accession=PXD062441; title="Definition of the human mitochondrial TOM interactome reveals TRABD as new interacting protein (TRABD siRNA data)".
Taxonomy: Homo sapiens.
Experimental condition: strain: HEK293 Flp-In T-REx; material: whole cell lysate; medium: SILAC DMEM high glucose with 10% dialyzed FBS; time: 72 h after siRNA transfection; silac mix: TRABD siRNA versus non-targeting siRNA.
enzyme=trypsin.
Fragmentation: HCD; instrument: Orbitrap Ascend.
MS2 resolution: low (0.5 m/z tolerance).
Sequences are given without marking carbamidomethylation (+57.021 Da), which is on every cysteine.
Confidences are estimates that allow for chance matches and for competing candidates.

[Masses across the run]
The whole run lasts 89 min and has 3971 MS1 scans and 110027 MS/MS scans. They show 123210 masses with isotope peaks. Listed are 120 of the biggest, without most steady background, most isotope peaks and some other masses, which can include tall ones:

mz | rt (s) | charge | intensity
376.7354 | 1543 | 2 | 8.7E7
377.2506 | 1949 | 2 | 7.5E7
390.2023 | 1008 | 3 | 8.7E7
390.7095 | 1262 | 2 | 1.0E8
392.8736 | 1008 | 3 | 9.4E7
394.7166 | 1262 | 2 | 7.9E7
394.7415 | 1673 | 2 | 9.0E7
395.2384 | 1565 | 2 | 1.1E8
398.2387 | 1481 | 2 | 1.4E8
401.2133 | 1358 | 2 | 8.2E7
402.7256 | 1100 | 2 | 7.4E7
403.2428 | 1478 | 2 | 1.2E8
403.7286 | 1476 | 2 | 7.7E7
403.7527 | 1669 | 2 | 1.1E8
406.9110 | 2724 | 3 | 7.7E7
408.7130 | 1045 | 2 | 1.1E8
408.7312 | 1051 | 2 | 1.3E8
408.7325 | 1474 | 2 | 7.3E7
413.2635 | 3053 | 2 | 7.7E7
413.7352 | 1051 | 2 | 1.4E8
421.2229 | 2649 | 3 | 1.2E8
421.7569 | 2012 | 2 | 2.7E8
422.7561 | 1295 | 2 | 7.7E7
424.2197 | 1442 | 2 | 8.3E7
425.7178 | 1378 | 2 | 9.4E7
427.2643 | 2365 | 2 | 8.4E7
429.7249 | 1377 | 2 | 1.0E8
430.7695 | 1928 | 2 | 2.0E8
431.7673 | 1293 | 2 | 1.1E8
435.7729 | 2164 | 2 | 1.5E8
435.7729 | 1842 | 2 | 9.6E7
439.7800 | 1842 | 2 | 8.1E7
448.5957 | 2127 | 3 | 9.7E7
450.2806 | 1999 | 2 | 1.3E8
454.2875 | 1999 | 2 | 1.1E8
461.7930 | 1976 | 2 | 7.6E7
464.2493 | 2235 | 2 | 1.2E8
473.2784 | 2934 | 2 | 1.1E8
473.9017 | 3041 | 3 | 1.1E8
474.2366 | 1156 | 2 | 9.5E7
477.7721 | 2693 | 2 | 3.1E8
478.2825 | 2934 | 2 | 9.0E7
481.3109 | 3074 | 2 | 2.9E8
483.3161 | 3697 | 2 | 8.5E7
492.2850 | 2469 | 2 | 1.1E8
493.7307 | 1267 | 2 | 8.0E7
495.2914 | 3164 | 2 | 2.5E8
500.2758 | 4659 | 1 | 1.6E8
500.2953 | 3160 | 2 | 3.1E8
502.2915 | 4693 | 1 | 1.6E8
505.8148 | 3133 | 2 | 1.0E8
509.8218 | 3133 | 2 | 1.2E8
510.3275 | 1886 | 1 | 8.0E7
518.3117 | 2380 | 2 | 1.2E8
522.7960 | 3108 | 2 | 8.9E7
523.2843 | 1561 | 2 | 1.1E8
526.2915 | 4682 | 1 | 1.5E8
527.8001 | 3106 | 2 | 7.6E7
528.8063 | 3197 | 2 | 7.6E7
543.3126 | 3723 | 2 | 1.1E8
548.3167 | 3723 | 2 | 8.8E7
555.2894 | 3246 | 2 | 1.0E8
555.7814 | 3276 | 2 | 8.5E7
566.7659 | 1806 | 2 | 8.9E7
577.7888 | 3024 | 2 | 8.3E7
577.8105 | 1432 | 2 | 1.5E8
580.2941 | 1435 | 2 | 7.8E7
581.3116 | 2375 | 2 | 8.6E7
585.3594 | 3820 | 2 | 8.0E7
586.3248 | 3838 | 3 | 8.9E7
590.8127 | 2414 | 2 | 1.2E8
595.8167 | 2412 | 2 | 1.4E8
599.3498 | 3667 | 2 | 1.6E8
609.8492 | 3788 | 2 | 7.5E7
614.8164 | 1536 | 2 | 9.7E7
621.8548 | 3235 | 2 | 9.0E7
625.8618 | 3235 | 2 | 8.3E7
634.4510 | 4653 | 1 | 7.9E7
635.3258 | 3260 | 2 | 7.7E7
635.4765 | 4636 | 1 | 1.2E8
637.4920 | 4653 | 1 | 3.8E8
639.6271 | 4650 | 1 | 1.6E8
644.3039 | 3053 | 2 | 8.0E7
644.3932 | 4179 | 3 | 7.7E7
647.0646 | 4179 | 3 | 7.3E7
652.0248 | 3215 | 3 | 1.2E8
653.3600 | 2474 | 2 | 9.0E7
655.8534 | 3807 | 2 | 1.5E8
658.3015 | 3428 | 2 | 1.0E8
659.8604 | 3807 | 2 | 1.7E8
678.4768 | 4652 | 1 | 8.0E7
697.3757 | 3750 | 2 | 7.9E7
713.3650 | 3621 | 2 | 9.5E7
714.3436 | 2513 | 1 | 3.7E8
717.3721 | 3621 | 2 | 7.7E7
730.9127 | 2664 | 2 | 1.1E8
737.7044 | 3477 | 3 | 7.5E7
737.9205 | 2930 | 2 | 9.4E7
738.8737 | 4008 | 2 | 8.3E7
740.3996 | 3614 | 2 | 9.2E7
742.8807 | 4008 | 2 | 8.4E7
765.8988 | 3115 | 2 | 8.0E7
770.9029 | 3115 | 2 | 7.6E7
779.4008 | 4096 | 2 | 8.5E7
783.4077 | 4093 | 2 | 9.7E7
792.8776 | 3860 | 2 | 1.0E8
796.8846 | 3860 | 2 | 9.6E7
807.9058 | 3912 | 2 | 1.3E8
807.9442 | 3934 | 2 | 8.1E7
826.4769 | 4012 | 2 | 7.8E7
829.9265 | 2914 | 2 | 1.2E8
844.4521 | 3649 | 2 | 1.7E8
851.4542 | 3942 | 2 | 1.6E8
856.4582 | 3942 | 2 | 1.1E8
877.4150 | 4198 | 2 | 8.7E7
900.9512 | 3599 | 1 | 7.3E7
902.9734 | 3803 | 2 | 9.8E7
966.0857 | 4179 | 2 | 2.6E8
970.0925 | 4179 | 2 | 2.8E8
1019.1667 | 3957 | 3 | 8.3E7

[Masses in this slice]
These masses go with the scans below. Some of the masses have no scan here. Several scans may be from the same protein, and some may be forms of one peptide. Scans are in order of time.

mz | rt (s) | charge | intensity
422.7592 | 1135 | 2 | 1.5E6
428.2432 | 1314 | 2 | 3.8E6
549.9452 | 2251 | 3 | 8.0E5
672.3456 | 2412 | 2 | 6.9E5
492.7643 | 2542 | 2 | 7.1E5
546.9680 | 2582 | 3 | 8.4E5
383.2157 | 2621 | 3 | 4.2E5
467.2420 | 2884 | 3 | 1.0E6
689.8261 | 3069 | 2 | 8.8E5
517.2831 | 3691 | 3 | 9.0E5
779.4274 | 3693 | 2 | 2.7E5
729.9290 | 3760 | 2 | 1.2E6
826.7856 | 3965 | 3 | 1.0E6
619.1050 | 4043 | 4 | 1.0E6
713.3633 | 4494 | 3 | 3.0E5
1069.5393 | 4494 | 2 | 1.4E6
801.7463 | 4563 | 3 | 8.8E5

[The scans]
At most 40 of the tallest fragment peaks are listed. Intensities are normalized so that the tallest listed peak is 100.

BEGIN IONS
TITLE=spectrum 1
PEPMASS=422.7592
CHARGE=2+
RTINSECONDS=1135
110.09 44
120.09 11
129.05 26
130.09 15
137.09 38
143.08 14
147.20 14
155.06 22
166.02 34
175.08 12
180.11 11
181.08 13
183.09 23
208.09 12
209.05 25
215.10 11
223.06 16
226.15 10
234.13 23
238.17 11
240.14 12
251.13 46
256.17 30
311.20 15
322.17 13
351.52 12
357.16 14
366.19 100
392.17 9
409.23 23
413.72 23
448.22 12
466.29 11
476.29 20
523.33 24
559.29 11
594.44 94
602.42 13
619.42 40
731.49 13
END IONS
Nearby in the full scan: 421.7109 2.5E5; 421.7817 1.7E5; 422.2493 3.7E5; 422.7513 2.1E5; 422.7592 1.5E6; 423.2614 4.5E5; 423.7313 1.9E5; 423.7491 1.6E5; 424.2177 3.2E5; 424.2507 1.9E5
Best match: IHAGPITK[Label:13C(6)15N(2)] 99%
From: 26S proteasome regulatory subunit 10B (PSMC6, P62333)
Assignments:
  155.06 y1
  256.17 y2
  466.29 y4
  523.33 y5
  594.44 y6
  731.49 y7
  366.19 y7²⁺
  251.13 b2
  322.17 b3
  476.29 b5
  137.09 y1-H2O
  238.17 y2-H2O
  223.06 a2
  234.13 b2-NH3 or y4²⁺
  448.22 a5 or y4-H2O
  413.72 prec-H2O²⁺
  110.09 imm. H

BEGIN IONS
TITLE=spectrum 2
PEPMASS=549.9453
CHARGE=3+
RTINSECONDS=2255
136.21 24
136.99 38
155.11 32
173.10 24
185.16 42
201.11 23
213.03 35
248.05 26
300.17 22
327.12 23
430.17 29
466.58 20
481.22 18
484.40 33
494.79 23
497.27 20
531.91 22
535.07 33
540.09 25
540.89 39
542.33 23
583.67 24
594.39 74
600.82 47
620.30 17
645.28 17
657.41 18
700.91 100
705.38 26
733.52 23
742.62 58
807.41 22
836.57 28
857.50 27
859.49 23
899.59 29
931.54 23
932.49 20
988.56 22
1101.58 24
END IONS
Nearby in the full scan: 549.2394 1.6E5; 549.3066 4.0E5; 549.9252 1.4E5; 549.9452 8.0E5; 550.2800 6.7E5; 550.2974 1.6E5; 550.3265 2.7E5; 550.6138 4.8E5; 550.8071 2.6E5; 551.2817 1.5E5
Best match: SCSLVLEHQPDNIK[Label:13C(6)15N(2)] 99%
From: Peptidyl-prolyl cis-trans isomerase FKBP8 (FKBP8, Q14318)
Assignments:
  155.11 y1
  497.27 y4
  594.39 y5
  859.49 y7
  988.56 y8
  494.79 y8²⁺
  1101.58 y9
  600.82 y10²⁺
  657.41 y11²⁺
  700.91 y12²⁺
  248.05 b2
  136.99 y1-H2O
  705.38 y6-NH3
  542.33 y9-H2O²⁺
  430.17 b4-H2O or y7²⁺

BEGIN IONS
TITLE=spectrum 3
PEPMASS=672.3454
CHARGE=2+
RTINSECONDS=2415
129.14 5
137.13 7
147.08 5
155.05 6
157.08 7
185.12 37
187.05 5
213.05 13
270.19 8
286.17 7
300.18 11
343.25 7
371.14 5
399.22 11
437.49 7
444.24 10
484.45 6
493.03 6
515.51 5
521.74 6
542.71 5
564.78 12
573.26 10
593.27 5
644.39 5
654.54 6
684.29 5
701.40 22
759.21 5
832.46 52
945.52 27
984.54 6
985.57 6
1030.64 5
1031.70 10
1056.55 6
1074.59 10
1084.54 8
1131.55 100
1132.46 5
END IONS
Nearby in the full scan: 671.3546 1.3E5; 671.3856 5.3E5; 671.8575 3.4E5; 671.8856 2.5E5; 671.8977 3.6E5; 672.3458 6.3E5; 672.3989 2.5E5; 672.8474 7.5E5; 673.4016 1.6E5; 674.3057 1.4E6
Best match: LVGEIMQETGTR[Label:13C(6)15N(4)] 99%
From: Vigilin (HDLBP, Q00341)
Assignments:
  185.12 y1
  286.17 y2
  343.25 y3
  444.24 y4
  573.26 y5
  701.40 y6
  832.46 y7
  945.52 y8
  1074.59 y9
  1131.55 y10
  213.05 b2
  270.19 b3
  399.22 b4
  684.29 y6-NH3
  1056.55 y9-H2O
  984.54 b9-NH3
  371.14 a4
  484.45 a5
  1132.46 y10 M+1

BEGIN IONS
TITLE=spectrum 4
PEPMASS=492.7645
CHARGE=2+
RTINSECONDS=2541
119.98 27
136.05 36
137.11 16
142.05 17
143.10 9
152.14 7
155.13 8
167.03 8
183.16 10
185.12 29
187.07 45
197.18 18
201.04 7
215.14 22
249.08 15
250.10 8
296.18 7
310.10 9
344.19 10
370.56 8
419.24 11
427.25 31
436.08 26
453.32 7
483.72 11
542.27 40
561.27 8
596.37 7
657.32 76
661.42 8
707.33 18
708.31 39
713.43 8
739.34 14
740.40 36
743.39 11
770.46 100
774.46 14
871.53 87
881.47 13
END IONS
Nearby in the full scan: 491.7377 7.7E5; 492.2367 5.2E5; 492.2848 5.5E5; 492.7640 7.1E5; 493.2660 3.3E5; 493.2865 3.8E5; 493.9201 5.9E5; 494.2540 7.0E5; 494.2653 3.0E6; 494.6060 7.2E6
Best match: LTLDDIER[Label:13C(6)15N(4)] 99%
From: Ubiquitin-like protein 4A (UBL4A, P11441)
Assignments:
  185.12 y1
  427.25 y3
  542.27 y4
  657.32 y5
  770.46 y6
  871.53 y7
  215.14 b2
  167.03 y1-H2O
  296.18 y2-H2O
  197.18 b2-H2O
  187.07 a2
  483.72 prec-H2O²⁺

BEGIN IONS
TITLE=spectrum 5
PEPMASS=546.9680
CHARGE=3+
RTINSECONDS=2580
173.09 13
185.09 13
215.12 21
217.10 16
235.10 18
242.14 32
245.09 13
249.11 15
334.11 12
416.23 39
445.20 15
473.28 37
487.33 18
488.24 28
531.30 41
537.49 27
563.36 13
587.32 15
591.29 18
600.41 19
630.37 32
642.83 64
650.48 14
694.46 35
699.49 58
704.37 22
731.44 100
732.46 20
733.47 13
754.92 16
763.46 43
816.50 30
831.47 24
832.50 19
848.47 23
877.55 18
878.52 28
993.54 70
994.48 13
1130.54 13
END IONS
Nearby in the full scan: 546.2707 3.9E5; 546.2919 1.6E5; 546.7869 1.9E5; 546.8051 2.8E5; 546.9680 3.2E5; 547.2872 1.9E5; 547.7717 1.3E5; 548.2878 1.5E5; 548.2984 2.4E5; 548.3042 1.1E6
Best match: IQIPR[Label:13C(6)15N(4)]PDDPSNQIK[Label:13C(6)15N(2)] 85%
From: Vigilin (HDLBP, Q00341)
Assignments:
  694.46 y6
  642.83 y11²⁺
  699.49 y12²⁺
  763.46 y13²⁺
  242.14 b2
  416.23 b7²⁺
  473.28 b8²⁺
  600.41 b5-H2O

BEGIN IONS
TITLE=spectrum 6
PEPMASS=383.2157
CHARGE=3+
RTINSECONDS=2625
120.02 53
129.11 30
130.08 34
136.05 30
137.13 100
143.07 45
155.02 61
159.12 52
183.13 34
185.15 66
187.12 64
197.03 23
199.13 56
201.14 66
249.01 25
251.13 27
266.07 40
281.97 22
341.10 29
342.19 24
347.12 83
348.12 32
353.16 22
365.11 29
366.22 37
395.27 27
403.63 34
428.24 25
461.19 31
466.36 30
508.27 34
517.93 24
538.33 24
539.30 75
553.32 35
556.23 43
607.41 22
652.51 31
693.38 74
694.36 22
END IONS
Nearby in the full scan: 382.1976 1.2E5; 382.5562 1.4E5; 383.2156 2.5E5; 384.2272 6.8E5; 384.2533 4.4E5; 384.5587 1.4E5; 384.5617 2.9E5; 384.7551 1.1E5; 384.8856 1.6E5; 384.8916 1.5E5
Best match: LLDLHQSWK[Label:13C(6)15N(2)] 99%
From: Geranylgeranyl transferase type-1 subunit beta (PGGT1B, P53609)
Assignments:
  155.02 y1
  341.10 y2
  428.24 y3
  556.23 y4
  693.38 y5
  347.12 y5²⁺
  403.63 y6²⁺
  461.19 y7²⁺
  517.93 y8²⁺
  137.13 y1-H2O
  199.13 a2
  159.12 imm. W
  694.36 y5 M+1

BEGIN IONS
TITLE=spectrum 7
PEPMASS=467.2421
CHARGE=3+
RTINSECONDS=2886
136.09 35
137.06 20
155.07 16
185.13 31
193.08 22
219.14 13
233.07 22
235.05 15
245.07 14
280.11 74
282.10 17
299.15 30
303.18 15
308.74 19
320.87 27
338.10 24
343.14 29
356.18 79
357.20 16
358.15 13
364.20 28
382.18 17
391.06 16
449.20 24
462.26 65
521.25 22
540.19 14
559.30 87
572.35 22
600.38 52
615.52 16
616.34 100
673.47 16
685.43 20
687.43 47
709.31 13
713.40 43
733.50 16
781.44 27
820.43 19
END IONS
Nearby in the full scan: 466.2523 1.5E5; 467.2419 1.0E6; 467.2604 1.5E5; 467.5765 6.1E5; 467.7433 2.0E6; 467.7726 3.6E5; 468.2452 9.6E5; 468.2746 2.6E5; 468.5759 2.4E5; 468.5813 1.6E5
Best match: AFHPFIAGPYNR[Label:13C(6)15N(4)] 99%
From: Vigilin (HDLBP, Q00341)
Assignments:
  185.13 y1
  299.15 y2
  462.26 y3
  559.30 y4
  280.11 y4²⁺
  616.34 y5
  308.74 y5²⁺
  687.43 y6
  219.14 b2
  356.18 b3
  600.38 b5
  713.40 b6
  338.10 b3-H2O
  572.35 a5
  136.09 imm. Y

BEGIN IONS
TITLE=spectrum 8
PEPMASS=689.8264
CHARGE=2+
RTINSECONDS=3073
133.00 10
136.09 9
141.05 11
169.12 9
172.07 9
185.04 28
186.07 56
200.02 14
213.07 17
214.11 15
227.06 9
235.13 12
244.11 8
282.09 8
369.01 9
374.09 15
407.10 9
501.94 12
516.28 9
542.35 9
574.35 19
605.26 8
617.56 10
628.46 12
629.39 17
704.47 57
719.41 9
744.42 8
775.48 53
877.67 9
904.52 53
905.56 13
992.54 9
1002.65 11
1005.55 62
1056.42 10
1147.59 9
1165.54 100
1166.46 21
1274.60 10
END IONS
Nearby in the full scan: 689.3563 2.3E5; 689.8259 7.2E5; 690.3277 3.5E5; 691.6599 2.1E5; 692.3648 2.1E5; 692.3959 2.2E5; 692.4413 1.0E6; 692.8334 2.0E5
Best match: NVCTEAGMFAIR[Label:13C(6)15N(4)] 99%
From: 26S proteasome regulatory subunit 10B (PSMC6, P62333)
Assignments:
  185.04 y1
  516.28 y4
  704.47 y6
  775.48 y7
  904.52 y8
  1005.55 y9
  1165.54 y10
  214.11 b2
  374.09 b3
  629.39 y5-H2O
  1147.59 y10-H2O
  574.35 y10-H2O²⁺
  186.07 a2
  905.56 y8 M+1
  1166.46 y10 M+1

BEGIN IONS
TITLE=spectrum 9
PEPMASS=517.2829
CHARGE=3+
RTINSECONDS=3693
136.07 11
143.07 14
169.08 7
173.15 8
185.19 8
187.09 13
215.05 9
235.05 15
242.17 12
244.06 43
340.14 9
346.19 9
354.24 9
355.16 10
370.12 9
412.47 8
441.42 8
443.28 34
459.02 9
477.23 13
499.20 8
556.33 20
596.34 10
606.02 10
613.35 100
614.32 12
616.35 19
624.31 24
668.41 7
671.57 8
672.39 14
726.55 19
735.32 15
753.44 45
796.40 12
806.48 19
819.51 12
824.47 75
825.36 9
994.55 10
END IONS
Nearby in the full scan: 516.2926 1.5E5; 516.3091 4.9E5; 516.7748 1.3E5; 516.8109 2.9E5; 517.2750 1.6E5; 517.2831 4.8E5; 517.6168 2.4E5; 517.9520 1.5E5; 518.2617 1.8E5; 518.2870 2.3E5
Best match: HPELFEALGIAQPK 99%
From: 26S proteasome regulatory subunit 8 (PSMC5, P62195)
Assignments:
  244.06 y2
  443.28 y4
  556.33 y5
  613.35 y6
  726.55 y7
  235.05 b2
  477.23 b4
  624.31 b5
  753.44 b6
  824.47 b7
  994.55 b9
  354.24 y3-H2O
  346.19 b3-H2O
  735.32 b6-H2O
  596.34 y6-NH3 or a5
  614.32 y6 M+1
  825.36 b7 M+1

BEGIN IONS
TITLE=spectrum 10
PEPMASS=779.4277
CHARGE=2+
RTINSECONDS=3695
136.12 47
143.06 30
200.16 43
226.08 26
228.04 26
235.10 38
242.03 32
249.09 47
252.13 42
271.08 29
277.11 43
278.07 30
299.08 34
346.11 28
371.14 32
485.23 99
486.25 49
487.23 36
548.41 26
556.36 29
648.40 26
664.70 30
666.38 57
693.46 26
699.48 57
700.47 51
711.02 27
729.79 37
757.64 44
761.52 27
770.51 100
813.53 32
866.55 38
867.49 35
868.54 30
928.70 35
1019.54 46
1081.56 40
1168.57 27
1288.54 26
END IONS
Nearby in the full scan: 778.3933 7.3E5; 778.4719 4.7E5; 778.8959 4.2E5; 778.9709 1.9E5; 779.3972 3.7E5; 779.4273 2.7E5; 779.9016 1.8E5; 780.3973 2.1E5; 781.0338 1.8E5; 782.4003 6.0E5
Best match: HPELFEALGIAQPK[Label:13C(6)15N(2)] 35%
From: 26S proteasome regulatory subunit 8 (PSMC5, P62195), if the peptide is right
Assignments:
  252.13 y2
  1081.56 y10
  711.02 y13²⁺
  235.10 b2
  346.11 b3-H2O
  1288.54 b12-H2O
  693.46 b13-H2O²⁺
  770.51 prec-H2O²⁺

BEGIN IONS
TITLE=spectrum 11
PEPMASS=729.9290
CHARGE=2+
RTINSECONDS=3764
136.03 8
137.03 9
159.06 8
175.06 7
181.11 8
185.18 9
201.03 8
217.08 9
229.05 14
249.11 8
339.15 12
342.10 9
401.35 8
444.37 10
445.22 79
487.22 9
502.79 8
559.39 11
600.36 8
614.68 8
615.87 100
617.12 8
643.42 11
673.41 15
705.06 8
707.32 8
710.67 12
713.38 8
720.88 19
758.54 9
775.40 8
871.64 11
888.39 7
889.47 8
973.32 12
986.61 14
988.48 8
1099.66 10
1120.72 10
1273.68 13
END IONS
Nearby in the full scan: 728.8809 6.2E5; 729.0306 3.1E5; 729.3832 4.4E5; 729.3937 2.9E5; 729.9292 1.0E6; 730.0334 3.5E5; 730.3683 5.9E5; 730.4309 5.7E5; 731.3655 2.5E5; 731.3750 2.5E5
Best match: IDILDSALLR[Label:13C(6)15N(4)]PGR[Label:13C(6)15N(4)] 99%
From: 26S proteasome regulatory subunit 8 (PSMC5, P62195)
Assignments:
  185.18 y1
  339.15 y3
  889.47 y8
  445.22 y8²⁺
  502.79 y9²⁺
  559.39 y10²⁺
  615.87 y11²⁺
  673.41 y12²⁺
  229.05 b2
  342.10 b3
  1120.72 b10
  487.22 y4-H2O
  600.36 y5-H2O
  713.38 y6-H2O
  986.61 y9-H2O
  1099.66 y10-H2O
  201.03 a2
  720.88 prec-H2O²⁺

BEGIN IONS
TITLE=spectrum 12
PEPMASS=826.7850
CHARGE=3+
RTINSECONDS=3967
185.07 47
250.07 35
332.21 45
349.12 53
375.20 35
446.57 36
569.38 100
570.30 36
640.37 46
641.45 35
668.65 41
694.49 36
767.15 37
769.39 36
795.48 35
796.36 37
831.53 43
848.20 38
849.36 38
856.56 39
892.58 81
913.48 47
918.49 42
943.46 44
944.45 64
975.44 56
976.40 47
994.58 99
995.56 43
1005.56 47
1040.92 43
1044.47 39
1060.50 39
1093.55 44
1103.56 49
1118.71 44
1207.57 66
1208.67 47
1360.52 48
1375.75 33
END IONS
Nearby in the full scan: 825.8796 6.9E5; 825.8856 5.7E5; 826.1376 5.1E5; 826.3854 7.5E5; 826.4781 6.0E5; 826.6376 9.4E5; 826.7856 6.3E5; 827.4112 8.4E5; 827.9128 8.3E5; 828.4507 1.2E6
Best match: LLR[Label:13C(6)15N(4)]EELQLLQEQGSYVGEVVR[Label:13C(6)15N(4)] 99%
From: 26S proteasome regulatory subunit 8 (PSMC5, P62195)
Assignments:
  185.07 y1
  569.38 y5
  831.53 y7
  918.49 y8
  975.44 y9
  1103.56 y10
  1360.52 y12
  892.58 b7
  1005.56 b8
  1118.71 b9
  1375.75 b11
  570.30 y5 M+1

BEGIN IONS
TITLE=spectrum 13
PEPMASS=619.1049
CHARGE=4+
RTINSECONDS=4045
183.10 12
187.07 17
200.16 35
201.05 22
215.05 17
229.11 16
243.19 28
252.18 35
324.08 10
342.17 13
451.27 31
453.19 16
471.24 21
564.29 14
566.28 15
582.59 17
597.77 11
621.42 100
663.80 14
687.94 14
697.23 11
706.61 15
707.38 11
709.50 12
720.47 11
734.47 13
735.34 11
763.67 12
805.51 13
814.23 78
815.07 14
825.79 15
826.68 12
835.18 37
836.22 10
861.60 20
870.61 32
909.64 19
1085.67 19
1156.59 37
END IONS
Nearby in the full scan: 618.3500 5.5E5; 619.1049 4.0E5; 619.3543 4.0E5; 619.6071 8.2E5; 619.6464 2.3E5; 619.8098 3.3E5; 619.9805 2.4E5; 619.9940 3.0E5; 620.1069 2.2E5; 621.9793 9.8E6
Best match: EVIELPVK[Label:13C(6)15N(2)]HPELFEALGIAQPK[Label:13C(6)15N(2)] 99%
From: 26S proteasome regulatory subunit 8 (PSMC5, P62195)
Assignments:
  252.18 y2
  451.27 y4
  564.29 y5
  621.42 y6
  734.47 y7
  805.51 y8
  597.77 y11²⁺
  229.11 b2
  342.17 b3
  471.24 b4
  697.23 b12²⁺
  835.18 b14²⁺
  870.61 b15²⁺
  453.19 b4-H2O
  566.28 b5-H2O
  687.94 b12-H2O²⁺
  861.60 b15-H2O²⁺

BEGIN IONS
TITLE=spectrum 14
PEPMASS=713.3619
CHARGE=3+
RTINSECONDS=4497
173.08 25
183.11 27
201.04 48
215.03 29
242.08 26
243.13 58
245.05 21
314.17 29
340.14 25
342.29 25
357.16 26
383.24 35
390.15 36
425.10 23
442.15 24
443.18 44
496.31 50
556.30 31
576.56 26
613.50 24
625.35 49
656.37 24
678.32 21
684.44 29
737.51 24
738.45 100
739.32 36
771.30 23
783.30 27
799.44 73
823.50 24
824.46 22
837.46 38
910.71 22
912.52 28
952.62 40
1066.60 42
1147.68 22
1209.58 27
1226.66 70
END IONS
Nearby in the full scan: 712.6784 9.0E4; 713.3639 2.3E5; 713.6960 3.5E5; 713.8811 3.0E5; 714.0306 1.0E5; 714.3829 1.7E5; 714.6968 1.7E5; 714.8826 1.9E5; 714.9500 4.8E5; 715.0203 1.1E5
Best match: IEAELQDICNDVLELLDK[Label:13C(6)15N(2)] 99%
From: 14-3-3 protein beta/alpha (YWHAB, P31946)
Assignments:
  383.24 y3
  496.31 y4
  625.35 y5
  738.45 y6
  837.46 y7
  952.62 y8
  1066.60 y9
  1226.66 y10
  243.13 b2
  314.17 b3
  443.18 b4
  556.30 b5
  684.44 b6
  799.44 b7
  912.52 b8
  1209.58 y10-NH3
  656.37 a6
  771.30 a7
  739.32 y6 M+1

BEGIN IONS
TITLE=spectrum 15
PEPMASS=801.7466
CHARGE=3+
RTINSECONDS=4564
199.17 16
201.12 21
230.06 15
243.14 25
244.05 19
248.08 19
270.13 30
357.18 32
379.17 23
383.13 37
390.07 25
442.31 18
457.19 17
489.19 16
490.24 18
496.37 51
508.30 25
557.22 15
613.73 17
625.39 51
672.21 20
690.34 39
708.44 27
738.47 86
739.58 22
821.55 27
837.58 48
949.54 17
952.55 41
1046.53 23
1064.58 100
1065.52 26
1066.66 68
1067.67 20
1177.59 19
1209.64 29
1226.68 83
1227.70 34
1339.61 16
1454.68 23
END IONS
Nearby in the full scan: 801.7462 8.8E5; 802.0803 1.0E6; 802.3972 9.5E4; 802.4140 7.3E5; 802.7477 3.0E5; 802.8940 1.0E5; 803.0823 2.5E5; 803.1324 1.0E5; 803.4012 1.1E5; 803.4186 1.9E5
Relative to scan 14, this peptide measures about 265.15 Da heavier. The peaks in common include that scan's y3, y4, y5, y6, y7, y8, y9 and y10. Shifted by that mass: that scan's b2 to 508.30 (b4 here), b4 to 708.44 (b6 here), b5 to 821.55 (b7 here), b6 to 949.54 (b8 here), b7 to 1064.58 (b9 here).
Best match: EK[Label:13C(6)15N(2)]IEAELQDICNDVLELLDK[Label:13C(6)15N(2)] 99%
From: 14-3-3 protein beta/alpha (YWHAB, P31946)
Assignments:
  270.13 y2
  383.13 y3
  496.37 y4
  625.39 y5
  738.47 y6
  837.58 y7
  952.55 y8
  1066.66 y9
  1226.68 y10
  613.73 y10²⁺
  1339.61 y11
  1454.68 y12
  379.17 b3
  508.30 b4
  708.44 b6
  821.55 b7
  949.54 b8
  1064.58 b9
  1177.59 b10
  1209.64 y10-NH3
  248.08 b2-H2O
  490.24 b4-H2O
  690.34 b6-H2O
  1046.53 b9-H2O
  739.58 y6 M+1
  1065.52 b9 M+1
  1227.70 y10 M+1

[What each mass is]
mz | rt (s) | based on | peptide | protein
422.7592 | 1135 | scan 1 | IHAGPITK[Label:13C(6)15N(2)] | PSMC6
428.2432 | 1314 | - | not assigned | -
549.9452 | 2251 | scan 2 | SCSLVLEHQPDNIK[Label:13C(6)15N(2)] | FKBP8
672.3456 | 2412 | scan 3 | LVGEIMQETGTR[Label:13C(6)15N(4)] | HDLBP
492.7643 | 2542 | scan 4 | LTLDDIER[Label:13C(6)15N(4)] | UBL4A
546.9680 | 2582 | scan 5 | IQIPR[Label:13C(6)15N(4)]PDDPSNQIK[Label:13C(6)15N(2)] | HDLBP
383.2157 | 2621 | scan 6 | LLDLHQSWK[Label:13C(6)15N(2)] | PGGT1B
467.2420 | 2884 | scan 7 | AFHPFIAGPYNR[Label:13C(6)15N(4)] | HDLBP
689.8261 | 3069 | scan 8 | NVCTEAGMFAIR[Label:13C(6)15N(4)] | PSMC6
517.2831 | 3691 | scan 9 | HPELFEALGIAQPK | PSMC5
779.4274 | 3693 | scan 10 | HPELFEALGIAQPK[Label:13C(6)15N(2)] (only a guess) | PSMC5, if the peptide is right
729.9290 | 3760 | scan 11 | IDILDSALLR[Label:13C(6)15N(4)]PGR[Label:13C(6)15N(4)] | PSMC5
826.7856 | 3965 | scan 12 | LLR[Label:13C(6)15N(4)]EELQLLQEQGSYVGEVVR[Label:13C(6)15N(4)] | PSMC5
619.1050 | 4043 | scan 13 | EVIELPVK[Label:13C(6)15N(2)]HPELFEALGIAQPK[Label:13C(6)15N(2)] | PSMC5
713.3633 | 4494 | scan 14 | IEAELQDICNDVLELLDK[Label:13C(6)15N(2)] | YWHAB
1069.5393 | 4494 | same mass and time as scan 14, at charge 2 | IEAELQDICNDVLELLDK[Label:13C(6)15N(2)] | YWHAB
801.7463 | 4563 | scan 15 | EK[Label:13C(6)15N(2)]IEAELQDICNDVLELLDK[Label:13C(6)15N(2)] | YWHAB

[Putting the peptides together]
- Scans 1 and 8: 2 peptides of 26S proteasome regulatory subunit 10B (PSMC6, P62333). These scans cover residues 315-322 and 345-356 of its 389 residues.
- Scans 3, 5 and 7: 3 peptides of Vigilin (HDLBP, Q00341). These scans cover residues 184-197 and 232-255 of its 1268 residues.
- Scans 9, 11, 12 and 13: 4 peptides of 26S proteasome regulatory subunit 8 (PSMC5, P62195). These scans cover residues 58-78, 163-184 and 298-310 of its 406 residues. Scan 10 may belong here too.
- Scans 14 and 15: 2 peptides of 14-3-3 protein beta/alpha (YWHAB, P31946). These scans cover residues 86-105 of its 246 residues.